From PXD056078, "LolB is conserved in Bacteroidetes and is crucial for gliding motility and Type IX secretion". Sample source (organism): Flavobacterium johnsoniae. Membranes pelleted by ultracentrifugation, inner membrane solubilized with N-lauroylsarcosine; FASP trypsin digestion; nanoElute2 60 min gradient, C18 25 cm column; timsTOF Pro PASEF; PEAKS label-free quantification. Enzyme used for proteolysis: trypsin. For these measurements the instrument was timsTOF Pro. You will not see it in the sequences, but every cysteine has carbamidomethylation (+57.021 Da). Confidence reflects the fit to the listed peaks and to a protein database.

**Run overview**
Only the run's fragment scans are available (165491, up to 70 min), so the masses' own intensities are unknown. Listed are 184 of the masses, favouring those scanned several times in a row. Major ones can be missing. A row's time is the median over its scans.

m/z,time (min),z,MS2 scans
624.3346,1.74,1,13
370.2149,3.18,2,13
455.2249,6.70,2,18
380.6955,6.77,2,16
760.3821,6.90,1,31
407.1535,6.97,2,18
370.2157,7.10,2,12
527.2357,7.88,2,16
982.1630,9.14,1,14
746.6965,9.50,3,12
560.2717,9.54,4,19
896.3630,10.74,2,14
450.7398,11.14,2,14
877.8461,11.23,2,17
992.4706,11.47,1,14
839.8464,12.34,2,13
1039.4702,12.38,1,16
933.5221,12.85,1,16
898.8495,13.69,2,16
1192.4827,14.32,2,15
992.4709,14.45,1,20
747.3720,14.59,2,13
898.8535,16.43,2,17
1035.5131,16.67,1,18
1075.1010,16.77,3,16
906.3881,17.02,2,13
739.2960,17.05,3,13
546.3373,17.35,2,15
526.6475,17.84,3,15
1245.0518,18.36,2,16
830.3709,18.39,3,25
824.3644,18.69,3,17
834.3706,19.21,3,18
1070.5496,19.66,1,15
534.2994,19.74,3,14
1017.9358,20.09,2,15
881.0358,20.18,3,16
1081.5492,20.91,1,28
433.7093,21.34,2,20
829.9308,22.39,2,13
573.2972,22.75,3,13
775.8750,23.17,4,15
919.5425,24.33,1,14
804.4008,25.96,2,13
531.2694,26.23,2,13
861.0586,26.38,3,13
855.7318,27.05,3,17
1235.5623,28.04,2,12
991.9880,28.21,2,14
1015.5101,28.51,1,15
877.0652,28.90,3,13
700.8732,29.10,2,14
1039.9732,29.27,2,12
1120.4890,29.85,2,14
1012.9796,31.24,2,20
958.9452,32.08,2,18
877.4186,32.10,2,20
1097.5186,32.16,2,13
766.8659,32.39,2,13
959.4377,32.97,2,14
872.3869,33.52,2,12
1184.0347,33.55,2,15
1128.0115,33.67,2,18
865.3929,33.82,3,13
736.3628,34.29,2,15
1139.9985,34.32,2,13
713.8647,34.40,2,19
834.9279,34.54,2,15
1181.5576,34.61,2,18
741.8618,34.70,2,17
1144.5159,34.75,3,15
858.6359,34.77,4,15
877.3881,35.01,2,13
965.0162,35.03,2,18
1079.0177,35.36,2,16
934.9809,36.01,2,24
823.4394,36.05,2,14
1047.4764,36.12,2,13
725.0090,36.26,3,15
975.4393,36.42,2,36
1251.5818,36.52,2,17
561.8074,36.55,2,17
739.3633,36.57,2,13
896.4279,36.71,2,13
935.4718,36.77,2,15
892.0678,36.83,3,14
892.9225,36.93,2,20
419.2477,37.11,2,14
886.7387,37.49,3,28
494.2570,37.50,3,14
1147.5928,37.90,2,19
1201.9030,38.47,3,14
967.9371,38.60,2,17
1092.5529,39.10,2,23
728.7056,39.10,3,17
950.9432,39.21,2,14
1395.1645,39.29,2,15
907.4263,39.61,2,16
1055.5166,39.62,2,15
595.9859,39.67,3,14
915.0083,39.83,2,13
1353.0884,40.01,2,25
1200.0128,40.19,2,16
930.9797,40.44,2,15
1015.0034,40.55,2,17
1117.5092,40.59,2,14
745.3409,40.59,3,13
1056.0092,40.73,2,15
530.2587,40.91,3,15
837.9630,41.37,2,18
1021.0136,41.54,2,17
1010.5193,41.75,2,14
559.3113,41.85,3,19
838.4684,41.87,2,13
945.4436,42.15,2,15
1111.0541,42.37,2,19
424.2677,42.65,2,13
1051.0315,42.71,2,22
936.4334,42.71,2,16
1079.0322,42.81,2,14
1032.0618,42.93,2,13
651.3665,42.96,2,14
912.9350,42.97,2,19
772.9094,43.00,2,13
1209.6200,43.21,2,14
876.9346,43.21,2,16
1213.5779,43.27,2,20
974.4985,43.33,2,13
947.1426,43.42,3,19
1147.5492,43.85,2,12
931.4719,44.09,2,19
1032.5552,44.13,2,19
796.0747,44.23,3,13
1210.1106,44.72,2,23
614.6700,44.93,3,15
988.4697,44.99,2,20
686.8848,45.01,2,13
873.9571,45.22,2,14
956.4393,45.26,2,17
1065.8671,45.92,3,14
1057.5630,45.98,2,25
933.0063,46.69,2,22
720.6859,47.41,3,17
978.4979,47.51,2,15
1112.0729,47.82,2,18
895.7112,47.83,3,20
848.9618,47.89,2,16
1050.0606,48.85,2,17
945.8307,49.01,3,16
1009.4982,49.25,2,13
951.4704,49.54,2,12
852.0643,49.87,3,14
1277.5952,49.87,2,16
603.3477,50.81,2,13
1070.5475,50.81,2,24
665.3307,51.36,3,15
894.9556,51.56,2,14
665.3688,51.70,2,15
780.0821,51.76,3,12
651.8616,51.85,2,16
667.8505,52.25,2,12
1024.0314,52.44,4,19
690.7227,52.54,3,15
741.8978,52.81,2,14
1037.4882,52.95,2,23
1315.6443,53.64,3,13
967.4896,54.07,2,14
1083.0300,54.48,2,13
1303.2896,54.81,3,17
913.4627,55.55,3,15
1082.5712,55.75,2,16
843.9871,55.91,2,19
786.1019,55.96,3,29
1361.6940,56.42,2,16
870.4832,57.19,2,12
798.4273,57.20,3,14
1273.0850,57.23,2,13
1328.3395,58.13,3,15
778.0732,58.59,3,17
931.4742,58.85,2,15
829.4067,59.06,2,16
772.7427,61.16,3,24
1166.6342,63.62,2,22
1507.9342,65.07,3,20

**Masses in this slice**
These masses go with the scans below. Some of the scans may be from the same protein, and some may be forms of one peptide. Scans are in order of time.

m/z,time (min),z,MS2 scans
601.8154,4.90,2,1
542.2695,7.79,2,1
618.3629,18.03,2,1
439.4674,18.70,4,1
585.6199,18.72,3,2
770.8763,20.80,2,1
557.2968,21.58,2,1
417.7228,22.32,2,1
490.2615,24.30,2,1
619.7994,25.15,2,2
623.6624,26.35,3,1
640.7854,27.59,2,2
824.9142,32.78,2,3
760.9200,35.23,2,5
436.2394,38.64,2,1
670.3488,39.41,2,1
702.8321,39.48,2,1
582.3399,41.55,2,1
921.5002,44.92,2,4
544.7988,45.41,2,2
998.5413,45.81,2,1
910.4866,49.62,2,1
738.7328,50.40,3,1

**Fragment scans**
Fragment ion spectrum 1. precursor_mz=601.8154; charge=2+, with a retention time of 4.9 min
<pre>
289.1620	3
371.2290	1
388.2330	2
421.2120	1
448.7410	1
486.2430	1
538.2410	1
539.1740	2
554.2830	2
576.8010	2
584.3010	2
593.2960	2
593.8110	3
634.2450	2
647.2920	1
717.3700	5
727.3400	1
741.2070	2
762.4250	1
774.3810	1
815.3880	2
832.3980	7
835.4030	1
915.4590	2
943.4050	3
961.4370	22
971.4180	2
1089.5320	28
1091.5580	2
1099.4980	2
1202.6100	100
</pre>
Proposed sequence: IKEDNSQVNR
Reliability: confident, 99%
Alternative assignments: -
Source protein: Response regulator receiver protein (Fjoh_3889, A5FD19)
Annotation:
| m/z | ion |
|---|---|
| 1202.6100 | precursor+ |
| 1089.5320 | y9+ |
| 961.4370 | y8+ |
| 832.3980 | y7+ |
| 717.3700 | y6+ |
| 289.1620 | y2+ |
| 593.2960 | precursor-NH3++ |
| 815.3880 | b7+ |
| 388.2330 | y3+ |
| 371.2290 | b3+ |

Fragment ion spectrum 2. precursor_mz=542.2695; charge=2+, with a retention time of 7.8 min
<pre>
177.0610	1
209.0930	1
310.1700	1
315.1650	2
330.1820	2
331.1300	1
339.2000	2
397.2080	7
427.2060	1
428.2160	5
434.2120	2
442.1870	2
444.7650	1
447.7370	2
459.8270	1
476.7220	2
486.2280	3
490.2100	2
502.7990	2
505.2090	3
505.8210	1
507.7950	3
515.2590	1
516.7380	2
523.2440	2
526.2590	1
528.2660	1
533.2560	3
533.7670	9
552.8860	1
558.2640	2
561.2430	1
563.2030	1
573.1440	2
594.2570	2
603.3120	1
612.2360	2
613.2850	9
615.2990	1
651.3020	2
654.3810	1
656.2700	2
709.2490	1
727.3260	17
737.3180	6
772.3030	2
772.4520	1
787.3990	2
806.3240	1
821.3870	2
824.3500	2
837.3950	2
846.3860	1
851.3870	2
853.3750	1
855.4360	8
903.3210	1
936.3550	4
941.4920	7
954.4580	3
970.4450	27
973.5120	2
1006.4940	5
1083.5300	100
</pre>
Proposed sequence: LDKNSESYK
Reliability: confident, 99%
Alternative assignments: -
Source protein: Peptidase S45, penicillin amidase (Fjoh_0502, A5FMN7)
Annotation:
| m/z | ion |
|---|---|
| 1083.5300 | precursor+ |
| 970.4450 | y8+ |
| 727.3260 | y6+ |
| 613.2850 | y5+ |
| 855.4360 | y7+ |
| 397.2080 | y3+ |
| 428.2160 | y7++ |
| 533.2560 | precursor-H2O++ |
| 476.7220 | y8-H2O++ |
| 339.2000 | b3-H2O+ |
| 837.3950 | y7-H2O+ |
| 526.2590 | y4+ |
| 310.1700 | y2+ |

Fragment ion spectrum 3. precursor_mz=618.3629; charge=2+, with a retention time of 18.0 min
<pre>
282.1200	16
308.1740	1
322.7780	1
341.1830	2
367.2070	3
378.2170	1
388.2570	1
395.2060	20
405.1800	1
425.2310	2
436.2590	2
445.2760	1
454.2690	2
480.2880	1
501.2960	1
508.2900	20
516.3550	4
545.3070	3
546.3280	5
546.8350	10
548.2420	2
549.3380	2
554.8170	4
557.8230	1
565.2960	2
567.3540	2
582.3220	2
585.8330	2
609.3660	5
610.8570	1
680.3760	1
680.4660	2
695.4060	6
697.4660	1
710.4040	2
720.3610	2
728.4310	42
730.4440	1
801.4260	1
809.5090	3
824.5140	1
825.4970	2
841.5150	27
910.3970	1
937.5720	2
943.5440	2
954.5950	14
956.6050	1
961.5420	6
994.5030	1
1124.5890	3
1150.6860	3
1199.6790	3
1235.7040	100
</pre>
Proposed sequence: SGHIIPDKLQK
Reliability: confident, 99%
Alternative assignments: -
Source protein: Metal dependent phosphohydrolase (Fjoh_4472, A5FBE2)
Annotation:
| m/z | ion |
|---|---|
| 1235.7040 | precursor+ |
| 728.4310 | y6+ |
| 841.5150 | y7+ |
| 395.2060 | b4+ |
| 508.2900 | b5+ |
| 282.1200 | b3+ |
| 954.5950 | y8+ |
| 961.5420 | b9+ |
| 546.3280 | y9++ |
| 516.3550 | y4+ |
| 367.2070 | a4+ |
| 545.3070 | b10++ |
| 720.3610 | b7+ |
| 582.3220 | PDKLQ internal |
| 454.2690 | IPDK internal |
| 937.5720 | y8-NH3+ |
| 943.5440 | b9-H2O+ |
| 341.1830 | PDK internal |
| 388.2570 | y3+ |
| 308.1740 | GHI internal |

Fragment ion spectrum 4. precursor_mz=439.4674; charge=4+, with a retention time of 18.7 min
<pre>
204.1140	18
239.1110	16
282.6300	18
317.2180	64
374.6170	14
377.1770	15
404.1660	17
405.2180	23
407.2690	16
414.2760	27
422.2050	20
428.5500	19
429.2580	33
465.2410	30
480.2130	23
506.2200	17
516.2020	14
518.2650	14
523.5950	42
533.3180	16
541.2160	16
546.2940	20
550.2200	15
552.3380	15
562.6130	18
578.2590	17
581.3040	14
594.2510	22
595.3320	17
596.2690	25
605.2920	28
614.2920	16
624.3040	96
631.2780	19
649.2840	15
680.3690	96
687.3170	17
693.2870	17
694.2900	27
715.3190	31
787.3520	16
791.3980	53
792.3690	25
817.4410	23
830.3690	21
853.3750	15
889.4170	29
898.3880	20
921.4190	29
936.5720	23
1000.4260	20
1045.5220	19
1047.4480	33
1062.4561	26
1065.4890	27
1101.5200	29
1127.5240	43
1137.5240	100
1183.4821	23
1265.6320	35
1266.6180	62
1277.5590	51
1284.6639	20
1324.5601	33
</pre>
Proposed sequence: WGEVHTVEHEHPLGK
Reliability: fairly confident, 90%
Alternative assignments: -
Source protein: Peptidase S45, penicillin amidase (Fjoh_0502, A5FMN7)
Annotation:
| m/z | ion |
|---|---|
| 680.3690 | y6+ |
| 317.2180 | y3+ |
| 1266.6180 | y11-NH3+ |
| 791.3980 | b7-H2O+ |
| 523.5950 | y14+++ |
| 1265.6320 | y11-H2O+ |
| 414.2760 | y4+ |
| 480.2130 | b12+++ |
| 817.4410 | y7+ |
| 428.5500 | y11+++ |
| 1045.5220 | y9+ |
| 404.1660 | HEH internal |

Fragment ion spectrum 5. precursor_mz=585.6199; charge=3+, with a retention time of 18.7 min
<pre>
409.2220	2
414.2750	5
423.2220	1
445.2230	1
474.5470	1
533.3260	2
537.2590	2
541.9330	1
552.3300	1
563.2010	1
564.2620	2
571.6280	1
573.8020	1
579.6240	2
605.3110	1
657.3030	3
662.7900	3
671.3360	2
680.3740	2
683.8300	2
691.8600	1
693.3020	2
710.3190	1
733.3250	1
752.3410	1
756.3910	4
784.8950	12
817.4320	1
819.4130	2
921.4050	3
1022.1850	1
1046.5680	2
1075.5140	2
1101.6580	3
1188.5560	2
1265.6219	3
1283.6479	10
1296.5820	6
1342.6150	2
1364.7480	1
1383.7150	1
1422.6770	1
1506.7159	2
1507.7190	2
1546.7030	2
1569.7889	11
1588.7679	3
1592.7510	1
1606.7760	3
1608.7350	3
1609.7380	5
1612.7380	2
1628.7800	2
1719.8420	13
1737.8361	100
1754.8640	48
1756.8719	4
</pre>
Same neutral mass as scan 4, at another charge and at about the same time. The peaks in common include scan 4's y4+, y6+ and y7+.
Proposed sequence: WGEVHTVEHEHPLGK
Reliability: fairly confident, 90%
Alternative assignments: -
Source protein: Peptidase S45, penicillin amidase (Fjoh_0502, A5FMN7)
Annotation:
| m/z | ion |
|---|---|
| 1754.8640 | precursor+ |
| 784.8950 | y14++ |
| 1283.6479 | y11+ |
| 1609.7380 | b14+ isotope |
| 414.2750 | y4+ |
| 756.3910 | y13++ |
| 1608.7350 | b14+ |
| 1265.6219 | y11-H2O+ |
| 1075.5140 | b9+ |
| 680.3740 | y6+ |
| 579.6240 | precursor-H2O+++ |
| 409.2220 | y7++ |
| 573.8020 | y10++ |
| 691.8600 | y12++ |
| 817.4320 | y7+ |
| 710.3190 | b6+ |

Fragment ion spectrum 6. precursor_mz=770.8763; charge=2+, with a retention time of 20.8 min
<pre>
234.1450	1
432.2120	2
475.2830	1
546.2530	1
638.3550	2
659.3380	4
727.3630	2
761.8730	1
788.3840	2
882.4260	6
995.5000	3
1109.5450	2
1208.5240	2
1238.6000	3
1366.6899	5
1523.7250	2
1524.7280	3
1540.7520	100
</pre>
Proposed sequence: SSKENIEDYAAVSK
Reliability: confident, 99%
Alternative assignments: -
Source protein: Peptidase S45, penicillin amidase (Fjoh_0502, A5FMN7)
Annotation:
| m/z | ion |
|---|---|
| 1540.7520 | precursor+ |
| 882.4260 | y8+ |
| 1366.6899 | y12+ |
| 659.3380 | b6+ |
| 1238.6000 | y11+ |
| 995.5000 | y9+ |
| 432.2120 | b4+ |
| 1208.5240 | b11+ |
| 1109.5450 | y10+ |
| 638.3550 | y6+ |
| 727.3630 | y13++ |
| 788.3840 | b7+ |
| 475.2830 | y5+ |
| 761.8730 | precursor-H2O++ |
| 234.1450 | y2+ |
| 546.2530 | b5+ |

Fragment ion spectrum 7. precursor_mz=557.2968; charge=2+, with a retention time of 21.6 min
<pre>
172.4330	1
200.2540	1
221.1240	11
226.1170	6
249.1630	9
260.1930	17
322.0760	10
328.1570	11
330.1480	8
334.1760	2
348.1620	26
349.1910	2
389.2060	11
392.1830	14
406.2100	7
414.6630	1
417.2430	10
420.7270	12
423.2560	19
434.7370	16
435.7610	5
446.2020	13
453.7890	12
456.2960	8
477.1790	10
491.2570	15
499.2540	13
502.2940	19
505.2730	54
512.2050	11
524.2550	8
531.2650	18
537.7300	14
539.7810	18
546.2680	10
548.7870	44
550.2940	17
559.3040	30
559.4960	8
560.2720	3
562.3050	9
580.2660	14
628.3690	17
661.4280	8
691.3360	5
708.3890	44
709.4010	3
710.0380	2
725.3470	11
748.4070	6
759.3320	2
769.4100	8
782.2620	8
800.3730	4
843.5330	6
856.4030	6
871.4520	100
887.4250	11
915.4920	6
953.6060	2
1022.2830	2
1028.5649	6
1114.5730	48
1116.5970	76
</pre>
Proposed sequence: NKYGVEYLK
Reliability: fairly confident, 95%
Alternative assignments: -
Source protein: Peptidase S45, penicillin amidase (Fjoh_0502, A5FMN7)
Annotation:
| m/z | ion |
|---|---|
| 871.4520 | y7+ |
| 708.3890 | y6+ |
| 548.7870 | precursor-NH3++ |
| 423.2560 | y3+ |
| 260.1930 | y2+ |
| 446.2020 | b4-NH3+ |
| 562.3050 | b5+ |
| 406.2100 | b3+ |
| 226.1170 | b2-NH3+ |
| 691.3360 | b6+ |

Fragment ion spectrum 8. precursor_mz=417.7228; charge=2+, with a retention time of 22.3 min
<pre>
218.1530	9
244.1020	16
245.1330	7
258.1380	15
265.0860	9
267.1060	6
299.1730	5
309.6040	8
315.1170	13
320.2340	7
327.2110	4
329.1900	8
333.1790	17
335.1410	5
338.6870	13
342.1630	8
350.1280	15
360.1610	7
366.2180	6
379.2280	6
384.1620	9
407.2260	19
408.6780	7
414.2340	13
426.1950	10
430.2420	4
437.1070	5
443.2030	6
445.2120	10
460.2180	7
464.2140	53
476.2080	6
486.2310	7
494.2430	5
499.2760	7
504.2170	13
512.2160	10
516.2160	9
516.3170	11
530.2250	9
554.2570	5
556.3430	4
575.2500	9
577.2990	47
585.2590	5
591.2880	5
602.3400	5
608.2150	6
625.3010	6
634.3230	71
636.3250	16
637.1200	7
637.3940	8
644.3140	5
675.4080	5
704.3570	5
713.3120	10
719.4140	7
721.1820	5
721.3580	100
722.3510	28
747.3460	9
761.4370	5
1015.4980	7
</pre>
Proposed sequence: ISGLMDAK
Reliability: confident, 99%
Alternative assignments: -
Source protein: Peptidase S45, penicillin amidase (Fjoh_0502, A5FMN7)
Annotation:
| m/z | ion |
|---|---|
| 721.3580 | y7+ |
| 634.3230 | y6+ |
| 464.2140 | y4+ |
| 577.2990 | y5+ |
| 333.1790 | y3+ |
| 218.1530 | y2+ |
| 360.1610 | LMD internal |

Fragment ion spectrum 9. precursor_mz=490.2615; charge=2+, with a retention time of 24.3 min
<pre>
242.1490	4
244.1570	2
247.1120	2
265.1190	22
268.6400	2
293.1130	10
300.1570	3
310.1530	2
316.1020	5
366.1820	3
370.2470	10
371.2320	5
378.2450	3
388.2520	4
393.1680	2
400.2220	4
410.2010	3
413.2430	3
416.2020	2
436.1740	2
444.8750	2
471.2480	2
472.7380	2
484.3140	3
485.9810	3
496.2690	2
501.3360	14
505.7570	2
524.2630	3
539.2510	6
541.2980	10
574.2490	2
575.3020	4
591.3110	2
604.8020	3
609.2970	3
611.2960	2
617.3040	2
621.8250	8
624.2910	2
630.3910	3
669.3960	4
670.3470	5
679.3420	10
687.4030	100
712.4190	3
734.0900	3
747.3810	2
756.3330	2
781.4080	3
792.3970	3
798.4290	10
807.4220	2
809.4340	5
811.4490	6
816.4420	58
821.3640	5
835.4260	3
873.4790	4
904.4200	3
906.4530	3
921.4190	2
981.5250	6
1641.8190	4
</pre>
Proposed sequence: YEGELQLK
Reliability: confident, 99%
Alternative assignments: -
Source protein: Peptidase S45, penicillin amidase (Fjoh_0502, A5FMN7)
Annotation:
| m/z | ion |
|---|---|
| 687.4030 | y6+ |
| 816.4420 | y7+ |
| 265.1190 | a2+ |
| 501.3360 | y4+ |
| 293.1130 | b2+ |
| 370.2470 | y3-H2O+ |
| 798.4290 | y7-H2O+ |
| 371.2320 | y3-NH3+ |
| 388.2520 | y3+ |
| 242.1490 | LQ internal |
| 669.3960 | y6-H2O+ |
| 630.3910 | y5+ |
| 300.1570 | GEL internal |
| 484.3140 | y4-NH3+ |
| 574.2490 | b5-H2O+ |

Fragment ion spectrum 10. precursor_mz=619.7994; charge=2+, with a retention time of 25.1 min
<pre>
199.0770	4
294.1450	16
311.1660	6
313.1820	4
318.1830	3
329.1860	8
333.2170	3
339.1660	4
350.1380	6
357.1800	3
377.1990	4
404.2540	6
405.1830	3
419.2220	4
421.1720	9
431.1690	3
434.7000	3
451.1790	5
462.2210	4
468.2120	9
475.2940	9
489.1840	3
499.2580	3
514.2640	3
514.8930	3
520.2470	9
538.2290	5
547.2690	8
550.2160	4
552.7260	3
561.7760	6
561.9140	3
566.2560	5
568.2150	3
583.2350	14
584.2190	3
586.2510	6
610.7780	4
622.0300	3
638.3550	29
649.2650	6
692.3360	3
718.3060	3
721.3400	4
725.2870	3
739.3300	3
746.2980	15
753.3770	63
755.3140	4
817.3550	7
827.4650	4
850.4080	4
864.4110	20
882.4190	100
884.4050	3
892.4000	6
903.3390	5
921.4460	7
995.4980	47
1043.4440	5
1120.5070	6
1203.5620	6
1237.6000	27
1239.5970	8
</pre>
Against scan 6, the neutral mass is about 302.15 Da lighter. Shared peaks include scan 6's y5+, y6+, y8+ and y9+. Moved by the same mass: that scan's b6+ to 357.1800 (b3+ here).
Proposed sequence: ENIEDYAAVSK
Reliability: confident, 99%
Alternative assignments: -
Source protein: Peptidase S45, penicillin amidase (Fjoh_0502, A5FMN7)
Annotation:
| m/z | ion |
|---|---|
| 882.4190 | y8+ |
| 753.3770 | y7+ |
| 995.4980 | y9+ |
| 638.3550 | y6+ |
| 864.4110 | y8-H2O+ |
| 746.2980 | b6-H2O+ |
| 583.2350 | b5-H2O+ |
| 475.2940 | y5+ |
| 468.2120 | b4-H2O+ |
| 421.1720 | DYAA internal |
| 329.1860 | a3+ |
| 817.3550 | b7-H2O+ |
| 350.1380 | DYA internal |
| 311.1660 | y6-NH3++ |
| 404.2540 | y4+ |
| 339.1660 | b3-H2O+ |
| 377.1990 | y7++ |
| 357.1800 | b3+ |
| 584.2190 | b5-NH3+ |
| 333.2170 | y3+ |

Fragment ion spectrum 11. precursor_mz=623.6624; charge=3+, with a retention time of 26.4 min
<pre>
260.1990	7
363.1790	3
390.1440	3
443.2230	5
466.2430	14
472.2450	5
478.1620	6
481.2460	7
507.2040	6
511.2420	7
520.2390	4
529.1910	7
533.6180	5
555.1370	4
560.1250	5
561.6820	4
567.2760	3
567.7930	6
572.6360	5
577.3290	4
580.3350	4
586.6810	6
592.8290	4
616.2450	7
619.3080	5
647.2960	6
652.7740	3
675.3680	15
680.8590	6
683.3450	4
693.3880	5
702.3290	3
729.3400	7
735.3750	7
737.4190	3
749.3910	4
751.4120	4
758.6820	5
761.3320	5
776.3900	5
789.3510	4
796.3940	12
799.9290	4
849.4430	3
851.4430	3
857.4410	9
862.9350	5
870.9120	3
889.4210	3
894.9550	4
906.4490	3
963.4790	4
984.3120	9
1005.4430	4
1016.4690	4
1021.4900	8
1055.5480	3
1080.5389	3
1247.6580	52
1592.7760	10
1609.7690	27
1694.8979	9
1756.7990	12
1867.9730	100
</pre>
Proposed sequence: GVNTHLILDGSSGKDDIK
Reliability: confident, 99%
Alternative assignments: -
Source protein: Peptidase S45, penicillin amidase (Fjoh_0502, A5FMN7)
Annotation:
| m/z | ion |
|---|---|
| 1247.6580 | y12+ |
| 1609.7690 | b16+ |
| 675.3680 | y6+ |
| 466.2430 | NTHL internal |
| 796.3940 | b16-H2O++ |
| 1592.7760 | b16-NH3+ |
| 1694.8979 | y16-H2O+ |
| 1021.4900 | y10+ |
| 260.1990 | y2+ |
| 511.2420 | y10++ |
| 567.7930 | y11++ |
| 680.8590 | y13++ |
| 472.2450 | y4-H2O+ |
| 533.6180 | y15+++ |
| 799.9290 | y15++ |
| 749.3910 | y14++ |
| 889.4210 | y9-NH3+ |
| 906.4490 | y9+ |
| 849.4430 | y8+ |

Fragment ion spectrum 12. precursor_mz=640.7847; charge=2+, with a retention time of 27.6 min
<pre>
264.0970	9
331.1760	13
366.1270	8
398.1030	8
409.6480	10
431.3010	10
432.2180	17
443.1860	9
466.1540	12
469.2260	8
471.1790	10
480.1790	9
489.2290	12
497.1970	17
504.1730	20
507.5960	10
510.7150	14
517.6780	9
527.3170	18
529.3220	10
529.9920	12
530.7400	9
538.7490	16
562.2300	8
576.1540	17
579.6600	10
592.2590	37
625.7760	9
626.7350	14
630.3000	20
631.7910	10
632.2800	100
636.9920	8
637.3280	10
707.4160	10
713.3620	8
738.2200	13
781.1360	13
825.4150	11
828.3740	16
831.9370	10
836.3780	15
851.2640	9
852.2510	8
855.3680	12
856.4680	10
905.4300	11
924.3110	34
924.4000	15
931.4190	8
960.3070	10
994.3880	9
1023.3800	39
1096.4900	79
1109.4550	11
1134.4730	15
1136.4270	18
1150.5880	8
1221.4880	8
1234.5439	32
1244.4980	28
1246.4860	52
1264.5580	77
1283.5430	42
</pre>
Proposed sequence: unassigned

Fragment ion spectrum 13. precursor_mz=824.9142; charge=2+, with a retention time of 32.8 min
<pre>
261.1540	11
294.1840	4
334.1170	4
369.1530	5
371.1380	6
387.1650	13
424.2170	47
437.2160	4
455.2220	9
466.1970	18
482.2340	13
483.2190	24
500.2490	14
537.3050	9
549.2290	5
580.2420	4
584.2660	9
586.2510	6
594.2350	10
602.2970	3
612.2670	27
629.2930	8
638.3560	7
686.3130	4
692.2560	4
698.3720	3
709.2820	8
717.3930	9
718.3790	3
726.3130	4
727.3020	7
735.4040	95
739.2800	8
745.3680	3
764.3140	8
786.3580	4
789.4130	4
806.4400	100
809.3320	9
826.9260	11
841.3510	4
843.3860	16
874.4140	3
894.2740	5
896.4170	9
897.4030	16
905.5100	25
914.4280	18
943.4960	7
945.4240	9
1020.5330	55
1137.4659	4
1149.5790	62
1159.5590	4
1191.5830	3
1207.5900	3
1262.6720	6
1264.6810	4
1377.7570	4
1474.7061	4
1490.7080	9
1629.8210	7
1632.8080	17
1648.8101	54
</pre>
Proposed sequence: GTNNLEDVAPTIYNK
Reliability: confident, 99%
Alternative assignments: -
Source protein: Peptidase S45, penicillin amidase (Fjoh_0502, A5FMN7)
Annotation:
| m/z | ion |
|---|---|
| 806.4400 | y7+ |
| 735.4040 | y6+ |
| 1149.5790 | y10+ |
| 1020.5330 | y9+ |
| 424.2170 | y3+ |
| 612.2670 | b6-NH3+ |
| 905.5100 | y8+ |
| 483.2190 | b5-NH3+ |
| 914.4280 | b9+ |
| 897.4030 | b9-NH3+ |
| 843.3860 | b8+ |
| 500.2490 | b5+ |
| 482.2340 | b5-H2O+ |
| 387.1650 | b4+ |
| 261.1540 | y2+ |
| 717.3930 | y6-H2O+ |
| 537.3050 | y4+ |
| 896.4170 | b9-H2O+ |
| 629.2930 | b6+ |
| 638.3560 | y5+ |
| 727.3020 | b7-NH3+ |
| 1262.6720 | y11+ |
| 369.1530 | b4-H2O+ |
| 789.4130 | y7-NH3+ |
| 726.3130 | b7-H2O+ |
| 718.3790 | y6-NH3+ |
| 1207.5900 | b12-H2O+ |

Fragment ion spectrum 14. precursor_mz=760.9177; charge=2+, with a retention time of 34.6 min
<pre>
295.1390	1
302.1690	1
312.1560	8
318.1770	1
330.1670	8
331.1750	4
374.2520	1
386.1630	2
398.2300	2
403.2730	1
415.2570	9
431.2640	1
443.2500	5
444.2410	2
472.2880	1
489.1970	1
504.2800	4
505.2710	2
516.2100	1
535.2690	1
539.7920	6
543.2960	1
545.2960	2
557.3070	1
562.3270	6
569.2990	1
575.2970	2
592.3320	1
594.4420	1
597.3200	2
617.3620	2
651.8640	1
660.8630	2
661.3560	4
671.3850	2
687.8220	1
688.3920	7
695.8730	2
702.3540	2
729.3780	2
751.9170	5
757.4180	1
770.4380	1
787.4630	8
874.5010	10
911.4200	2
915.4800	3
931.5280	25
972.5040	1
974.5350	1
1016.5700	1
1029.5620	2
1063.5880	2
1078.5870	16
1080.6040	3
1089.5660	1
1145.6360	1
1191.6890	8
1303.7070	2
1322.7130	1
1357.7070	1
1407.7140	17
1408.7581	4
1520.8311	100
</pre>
Proposed sequence: LSEIFGSVALKNDK
Reliability: confident, 99%
Alternative assignments: -
Source protein: Peptidase S45, penicillin amidase (Fjoh_0502, A5FMN7)
Annotation:
| m/z | ion |
|---|---|
| 1520.8311 | precursor+ |
| 931.5280 | y9+ |
| 1078.5870 | y10+ |
| 874.5010 | y8+ |
| 415.2570 | a4+ |
| 312.1560 | b3-H2O+ |
| 330.1670 | b3+ |
| 1191.6890 | y11+ |
| 787.4630 | y7+ |
| 688.3920 | y6+ |
| 539.7920 | y10++ |
| 443.2500 | b4+ |
| 751.9170 | precursor-H2O++ |
| 504.2800 | y4+ |
| 617.3620 | y5+ |
| 1303.7070 | y12-NH3+ |
| 660.8630 | y12++ |
| 671.3850 | y6-NH3+ |
| 695.8730 | y13-NH3++ |
| 651.8640 | y12-H2O++ |
| 302.1690 | a3+ |
| 1145.6360 | b11+ |
| 770.4380 | y7-NH3+ |
| 1357.7070 | b13-NH3+ |

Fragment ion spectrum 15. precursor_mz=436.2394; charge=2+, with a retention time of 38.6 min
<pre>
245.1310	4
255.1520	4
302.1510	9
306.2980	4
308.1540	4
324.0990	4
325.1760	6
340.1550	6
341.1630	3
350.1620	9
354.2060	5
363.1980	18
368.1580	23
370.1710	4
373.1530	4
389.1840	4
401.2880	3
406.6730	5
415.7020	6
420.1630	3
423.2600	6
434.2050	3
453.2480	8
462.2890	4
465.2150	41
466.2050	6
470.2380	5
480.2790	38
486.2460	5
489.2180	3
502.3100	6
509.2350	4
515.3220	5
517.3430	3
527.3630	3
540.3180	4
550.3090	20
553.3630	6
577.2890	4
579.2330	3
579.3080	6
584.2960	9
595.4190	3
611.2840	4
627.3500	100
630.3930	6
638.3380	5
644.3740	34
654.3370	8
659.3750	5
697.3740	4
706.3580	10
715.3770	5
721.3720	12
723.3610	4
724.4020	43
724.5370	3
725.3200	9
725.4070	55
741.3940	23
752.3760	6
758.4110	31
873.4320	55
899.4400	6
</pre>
Proposed sequence: no peptide assigned

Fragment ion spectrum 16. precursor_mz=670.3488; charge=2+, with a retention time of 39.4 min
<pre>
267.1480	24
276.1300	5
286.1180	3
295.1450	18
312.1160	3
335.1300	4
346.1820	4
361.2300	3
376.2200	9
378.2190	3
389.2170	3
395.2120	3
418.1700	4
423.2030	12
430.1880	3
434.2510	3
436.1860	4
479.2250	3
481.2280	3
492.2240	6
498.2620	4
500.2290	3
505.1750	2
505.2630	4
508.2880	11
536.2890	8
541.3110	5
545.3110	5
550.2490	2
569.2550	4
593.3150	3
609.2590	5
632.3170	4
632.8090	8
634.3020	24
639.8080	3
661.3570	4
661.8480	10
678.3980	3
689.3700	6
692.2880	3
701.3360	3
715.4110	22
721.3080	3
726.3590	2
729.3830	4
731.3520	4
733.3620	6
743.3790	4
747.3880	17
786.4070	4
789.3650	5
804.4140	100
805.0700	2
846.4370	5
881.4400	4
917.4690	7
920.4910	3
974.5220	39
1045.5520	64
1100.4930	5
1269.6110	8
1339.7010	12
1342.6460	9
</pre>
Proposed sequence: FFAGIGIEEASAK
Reliability: confident, 99%
Alternative assignments: -
Source protein: Peptidase S45, penicillin amidase (Fjoh_0502, A5FMN7)
Annotation:
| m/z | ion |
|---|---|
| 804.4140 | y8+ |
| 1045.5520 | y11+ |
| 974.5220 | y10+ |
| 267.1480 | a2+ |
| 634.3020 | y6+ |
| 295.1450 | b2+ |
| 747.3880 | y7+ |
| 1339.7010 | precursor+ |
| 423.2030 | b4+ |
| 661.8480 | precursor-NH3++ |
| 376.2200 | y4+ |
| 536.2890 | b5+ |
| 786.4070 | y8-H2O+ |
| 729.3830 | y7-H2O+ |
| 505.2630 | y5+ |
| 593.3150 | b6+ |
| 389.2170 | FAGI internal |
| 395.2120 | a4+ |

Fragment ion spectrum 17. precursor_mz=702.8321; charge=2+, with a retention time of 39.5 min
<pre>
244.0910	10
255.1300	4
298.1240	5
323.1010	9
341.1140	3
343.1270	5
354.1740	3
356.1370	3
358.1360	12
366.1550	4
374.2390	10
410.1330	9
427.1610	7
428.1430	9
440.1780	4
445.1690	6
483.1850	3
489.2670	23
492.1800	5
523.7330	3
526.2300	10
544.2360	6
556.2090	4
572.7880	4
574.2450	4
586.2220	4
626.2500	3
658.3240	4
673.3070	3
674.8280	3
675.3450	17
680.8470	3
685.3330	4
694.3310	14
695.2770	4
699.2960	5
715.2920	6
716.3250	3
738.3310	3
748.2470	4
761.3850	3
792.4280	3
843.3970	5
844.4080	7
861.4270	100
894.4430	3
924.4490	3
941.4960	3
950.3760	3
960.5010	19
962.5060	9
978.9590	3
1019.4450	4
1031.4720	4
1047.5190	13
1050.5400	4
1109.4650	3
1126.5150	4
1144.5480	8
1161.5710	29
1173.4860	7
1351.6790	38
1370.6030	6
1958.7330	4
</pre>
Proposed sequence: NENSVWWDNIK
Reliability: confident, 99%
Alternative assignments: -
Source protein: Peptidase S45, penicillin amidase (Fjoh_0502, A5FMN7)
Annotation:
| m/z | ion |
|---|---|
| 861.4270 | y6+ |
| 1161.5710 | y9+ |
| 489.2670 | y4+ |
| 960.5010 | y7+ |
| 675.3450 | y5+ |
| 1047.5190 | y8+ |
| 358.1360 | b3+ |
| 526.2300 | b5-H2O+ |
| 244.0910 | b2+ |
| 374.2390 | y3+ |
| 428.1430 | b4-NH3+ |
| 1144.5480 | y9-NH3+ |
| 844.4080 | y6-NH3+ |
| 427.1610 | b4-H2O+ |
| 544.2360 | b5+ |
| 445.1690 | b4+ |
| 658.3240 | y5-NH3+ |
| 341.1140 | b3-NH3+ |

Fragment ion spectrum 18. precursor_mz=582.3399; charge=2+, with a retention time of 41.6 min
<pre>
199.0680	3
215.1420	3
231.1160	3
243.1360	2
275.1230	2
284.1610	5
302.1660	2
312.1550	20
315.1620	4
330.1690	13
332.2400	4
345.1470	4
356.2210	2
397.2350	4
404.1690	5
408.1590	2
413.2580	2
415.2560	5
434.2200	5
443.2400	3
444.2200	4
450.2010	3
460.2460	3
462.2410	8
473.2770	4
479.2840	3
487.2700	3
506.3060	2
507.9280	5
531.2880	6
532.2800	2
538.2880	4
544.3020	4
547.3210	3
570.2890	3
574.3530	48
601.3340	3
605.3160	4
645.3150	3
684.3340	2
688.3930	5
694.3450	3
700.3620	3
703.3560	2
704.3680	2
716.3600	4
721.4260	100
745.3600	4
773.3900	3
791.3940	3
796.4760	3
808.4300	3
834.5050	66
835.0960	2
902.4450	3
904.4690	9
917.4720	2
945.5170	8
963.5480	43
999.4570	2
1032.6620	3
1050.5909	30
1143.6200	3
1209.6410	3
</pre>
Proposed sequence: LSEIFGSVALK
Reliability: confident, 99%
Alternative assignments: -
Source protein: Peptidase S45, penicillin amidase (Fjoh_0502, A5FMN7)
Annotation:
| m/z | ion |
|---|---|
| 721.4260 | y7+ |
| 834.5050 | y8+ |
| 574.3530 | y6+ |
| 963.5480 | y9+ |
| 1050.5909 | y10+ |
| 312.1550 | b3-H2O+ |
| 330.1690 | b3+ |
| 904.4690 | b9+ |
| 716.3600 | b7-H2O+ |
| 473.2770 | y9-H2O++ |
| 302.1660 | a3+ |

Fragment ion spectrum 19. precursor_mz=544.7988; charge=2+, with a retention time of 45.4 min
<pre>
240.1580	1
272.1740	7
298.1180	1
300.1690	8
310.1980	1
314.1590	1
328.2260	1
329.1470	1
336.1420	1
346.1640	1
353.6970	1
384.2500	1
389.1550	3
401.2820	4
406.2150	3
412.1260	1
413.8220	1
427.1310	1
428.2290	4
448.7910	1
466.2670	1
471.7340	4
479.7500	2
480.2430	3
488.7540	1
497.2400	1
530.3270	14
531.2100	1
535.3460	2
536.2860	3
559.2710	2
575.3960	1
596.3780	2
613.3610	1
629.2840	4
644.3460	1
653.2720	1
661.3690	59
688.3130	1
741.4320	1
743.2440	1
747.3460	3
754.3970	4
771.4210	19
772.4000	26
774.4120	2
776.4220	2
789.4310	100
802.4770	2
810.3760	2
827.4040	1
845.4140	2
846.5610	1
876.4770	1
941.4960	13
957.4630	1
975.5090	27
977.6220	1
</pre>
Proposed sequence: LWQMELLR
Reliability: confident, 99%
Alternative assignments: -
Source protein: Peptidase S45, penicillin amidase (Fjoh_0502, A5FMN7)
Annotation:
| m/z | ion |
|---|---|
| 789.4310 | y6+ |
| 661.3690 | y5+ |
| 975.5090 | y7+ |
| 772.4000 | y6-NH3+ |
| 771.4210 | y6-H2O+ |
| 530.3270 | y4+ |
| 300.1690 | b2+ |
| 272.1740 | a2+ |
| 401.2820 | y3+ |
| 428.2290 | b3+ |
| 536.2860 | precursor-NH3++ |
| 479.7500 | y7-NH3++ |
| 559.2710 | b4+ |
| 644.3460 | y5-NH3+ |
| 688.3130 | b5+ |

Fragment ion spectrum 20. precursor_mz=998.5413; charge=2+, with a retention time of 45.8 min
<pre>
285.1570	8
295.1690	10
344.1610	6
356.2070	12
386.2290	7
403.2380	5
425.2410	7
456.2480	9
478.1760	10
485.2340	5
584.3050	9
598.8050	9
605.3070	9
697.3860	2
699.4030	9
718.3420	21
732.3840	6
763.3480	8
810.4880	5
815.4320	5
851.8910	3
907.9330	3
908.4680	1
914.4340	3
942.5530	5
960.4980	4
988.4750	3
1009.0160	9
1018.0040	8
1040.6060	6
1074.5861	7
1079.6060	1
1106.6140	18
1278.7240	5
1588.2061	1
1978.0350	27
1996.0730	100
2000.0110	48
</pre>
Proposed sequence: VNELQILNLQLNSNQQK
Reliability: fairly confident, 90%
Alternative assignments: -
Source protein: Response regulator receiver protein (Fjoh_3889, A5FD19)
Annotation:
| m/z | ion |
|---|---|
| 718.3420 | y6+ |
| 456.2480 | b4+ |
| 584.3050 | b5+ |
| 1278.7240 | b11+ |
| 403.2380 | y3+ |
| 810.4880 | b7+ |
| 697.3860 | b6+ |

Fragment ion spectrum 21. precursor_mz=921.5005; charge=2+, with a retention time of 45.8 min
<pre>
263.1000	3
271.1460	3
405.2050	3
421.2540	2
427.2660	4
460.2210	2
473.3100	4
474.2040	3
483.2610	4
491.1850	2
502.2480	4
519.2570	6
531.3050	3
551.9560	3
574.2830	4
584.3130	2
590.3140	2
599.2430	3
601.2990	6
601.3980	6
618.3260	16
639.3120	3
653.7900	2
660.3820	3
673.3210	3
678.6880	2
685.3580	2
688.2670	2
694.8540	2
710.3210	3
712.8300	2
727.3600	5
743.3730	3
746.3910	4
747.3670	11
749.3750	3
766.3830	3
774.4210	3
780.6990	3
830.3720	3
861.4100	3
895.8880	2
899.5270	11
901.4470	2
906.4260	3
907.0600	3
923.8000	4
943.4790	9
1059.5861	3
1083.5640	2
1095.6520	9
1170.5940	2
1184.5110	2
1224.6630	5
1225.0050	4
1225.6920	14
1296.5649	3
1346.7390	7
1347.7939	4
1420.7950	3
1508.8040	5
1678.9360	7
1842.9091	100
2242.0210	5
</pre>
Proposed sequence: YIQNVEPVPTLDNLVK
Reliability: fairly confident, 90%
Alternative assignments: -
Source protein: Uncharacterized protein (Fjoh_2067, A5FI73)
Annotation:
| m/z | ion |
|---|---|
| 618.3260 | b5+ |
| 899.5270 | y8+ |
| 747.3670 | b6+ |
| 1095.6520 | y10+ |
| 943.4790 | b8+ |
| 1678.9360 | y15+ |
| 601.2990 | b5-NH3+ |
| 519.2570 | b4+ |
| 473.3100 | y4+ |
| 774.4210 | y14-H2O++ |

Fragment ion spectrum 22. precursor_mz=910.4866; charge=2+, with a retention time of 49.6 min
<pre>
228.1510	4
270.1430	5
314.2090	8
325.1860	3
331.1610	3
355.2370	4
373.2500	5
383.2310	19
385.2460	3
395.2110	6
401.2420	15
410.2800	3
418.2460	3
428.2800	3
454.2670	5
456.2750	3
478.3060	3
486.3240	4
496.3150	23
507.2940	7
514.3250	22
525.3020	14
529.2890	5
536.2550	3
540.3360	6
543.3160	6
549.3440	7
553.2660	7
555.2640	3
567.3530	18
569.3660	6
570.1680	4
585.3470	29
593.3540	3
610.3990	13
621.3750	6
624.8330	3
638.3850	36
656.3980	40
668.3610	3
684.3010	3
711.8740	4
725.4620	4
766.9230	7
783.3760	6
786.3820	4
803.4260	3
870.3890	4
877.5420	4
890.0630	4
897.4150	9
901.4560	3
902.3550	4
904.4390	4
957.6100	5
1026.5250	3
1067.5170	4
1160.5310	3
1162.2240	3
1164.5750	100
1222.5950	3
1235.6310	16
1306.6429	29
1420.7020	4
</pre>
Proposed sequence: SISLIAAPGLNVMYGDAK
Reliability: confident, 99%
Alternative assignments: -
Source protein: Peptidase S45, penicillin amidase (Fjoh_0502, A5FMN7)
Annotation:
| m/z | ion |
|---|---|
| 1164.5750 | y11+ |
| 656.3980 | b7+ |
| 638.3850 | b7-H2O+ |
| 1306.6429 | y13+ |
| 496.3150 | b5-H2O+ |
| 514.3250 | b5+ |
| 383.2310 | b4-H2O+ |
| 567.3530 | b6-H2O+ |
| 1235.6310 | y12+ |
| 401.2420 | b4+ |
| 897.4150 | y8+ |
| 314.2090 | ISL internal |
| 553.2660 | y5+ |
| 766.9230 | y15++ |
| 783.3760 | y7+ |
| 270.1430 | b3-H2O+ |
| 1067.5170 | y10+ |
| 385.2460 | SLIA internal |
| 684.3010 | y6+ |

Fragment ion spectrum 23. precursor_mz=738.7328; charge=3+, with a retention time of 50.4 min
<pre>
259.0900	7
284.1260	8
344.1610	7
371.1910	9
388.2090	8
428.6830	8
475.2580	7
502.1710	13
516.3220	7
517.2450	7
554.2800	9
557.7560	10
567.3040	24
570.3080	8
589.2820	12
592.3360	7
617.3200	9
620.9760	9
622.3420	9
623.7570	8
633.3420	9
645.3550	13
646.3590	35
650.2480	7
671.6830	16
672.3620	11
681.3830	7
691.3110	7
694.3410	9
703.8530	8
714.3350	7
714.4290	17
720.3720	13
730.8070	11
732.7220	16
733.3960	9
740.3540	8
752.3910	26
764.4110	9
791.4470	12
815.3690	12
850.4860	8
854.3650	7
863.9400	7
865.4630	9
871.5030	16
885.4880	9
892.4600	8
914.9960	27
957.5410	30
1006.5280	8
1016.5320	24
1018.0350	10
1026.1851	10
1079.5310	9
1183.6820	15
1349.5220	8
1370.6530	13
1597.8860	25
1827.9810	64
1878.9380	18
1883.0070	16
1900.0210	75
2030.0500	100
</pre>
Proposed sequence: AIMATEANTKPTNLIEDILR
Reliability: fairly confident, 90%
Alternative assignments: -
Source protein: Metal dependent phosphohydrolase (Fjoh_4472, A5FBE2)
Annotation:
| m/z | ion |
|---|---|
| 2030.0500 | y18+ |
| 1827.9810 | y16+ |
| 1597.8860 | y14+ |
| 732.7220 | precursor-H2O+++ |
| 645.3550 | y5+ |
| 1006.5280 | y18-H2O++ |
| 592.3360 | y10++ |

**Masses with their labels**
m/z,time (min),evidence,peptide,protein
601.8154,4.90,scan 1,IKEDNSQVNR,Response regulator receiver protein (A5FD19)
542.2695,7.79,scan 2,LDKNSESYK,"Peptidase S45, penicillin amidase (A5FMN7)"
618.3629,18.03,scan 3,SGHIIPDKLQK,Metal dependent phosphohydrolase (A5FBE2)
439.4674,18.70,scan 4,WGEVHTVEHEHPLGK,"Peptidase S45, penicillin amidase (A5FMN7)"
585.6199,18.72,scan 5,WGEVHTVEHEHPLGK,"Peptidase S45, penicillin amidase (A5FMN7)"
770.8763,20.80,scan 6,SSKENIEDYAAVSK,"Peptidase S45, penicillin amidase (A5FMN7)"
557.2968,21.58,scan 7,NKYGVEYLK,"Peptidase S45, penicillin amidase (A5FMN7)"
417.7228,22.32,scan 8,ISGLMDAK,"Peptidase S45, penicillin amidase (A5FMN7)"
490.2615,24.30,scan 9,YEGELQLK,"Peptidase S45, penicillin amidase (A5FMN7)"
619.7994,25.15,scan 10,ENIEDYAAVSK,"Peptidase S45, penicillin amidase (A5FMN7)"
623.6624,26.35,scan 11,GVNTHLILDGSSGKDDIK,"Peptidase S45, penicillin amidase (A5FMN7)"
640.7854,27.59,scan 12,unknown,-
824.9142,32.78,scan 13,GTNNLEDVAPTIYNK,"Peptidase S45, penicillin amidase (A5FMN7)"
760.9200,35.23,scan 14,LSEIFGSVALKNDK,"Peptidase S45, penicillin amidase (A5FMN7)"
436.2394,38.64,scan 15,unknown,-
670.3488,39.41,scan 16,FFAGIGIEEASAK,"Peptidase S45, penicillin amidase (A5FMN7)"
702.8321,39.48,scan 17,NENSVWWDNIK,"Peptidase S45, penicillin amidase (A5FMN7)"
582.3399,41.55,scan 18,LSEIFGSVALK,"Peptidase S45, penicillin amidase (A5FMN7)"
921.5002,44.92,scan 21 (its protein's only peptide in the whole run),YIQNVEPVPTLDNLVK,Uncharacterized protein (A5FI73) (rests on one peptide)
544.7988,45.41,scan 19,LWQMELLR,"Peptidase S45, penicillin amidase (A5FMN7)"
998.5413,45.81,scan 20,VNELQILNLQLNSNQQK,Response regulator receiver protein (A5FD19)
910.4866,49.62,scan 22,SISLIAAPGLNVMYGDAK,"Peptidase S45, penicillin amidase (A5FMN7)"
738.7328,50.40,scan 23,AIMATEANTKPTNLIEDILR,Metal dependent phosphohydrolase (A5FBE2)

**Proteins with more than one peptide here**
- Scans 1 and 20: 2 peptides of Response regulator receiver protein (Fjoh_3889, A5FD19). These scans cover residues 109-118 and 227-243 of its 374 residues.
- Scans 2, 4, 5, 6, 7, 8, 9, 10, 11, 13, 14, 16, 17, 18, 19 and 22: 15 peptides of Peptidase S45, penicillin amidase (Fjoh_0502, A5FMN7). These scans cover residues 33-40, 79-86, 93-119, 124-132, 195-203, 218-231, 419-436, 453-470, 517-524, 576-590, 628-638 and 674-688 of its 795 residues.
- Scans 3 and 23: 2 peptides of Metal dependent phosphohydrolase (Fjoh_4472, A5FBE2). These scans cover residues 107-126 and 153-163 of its 200 residues.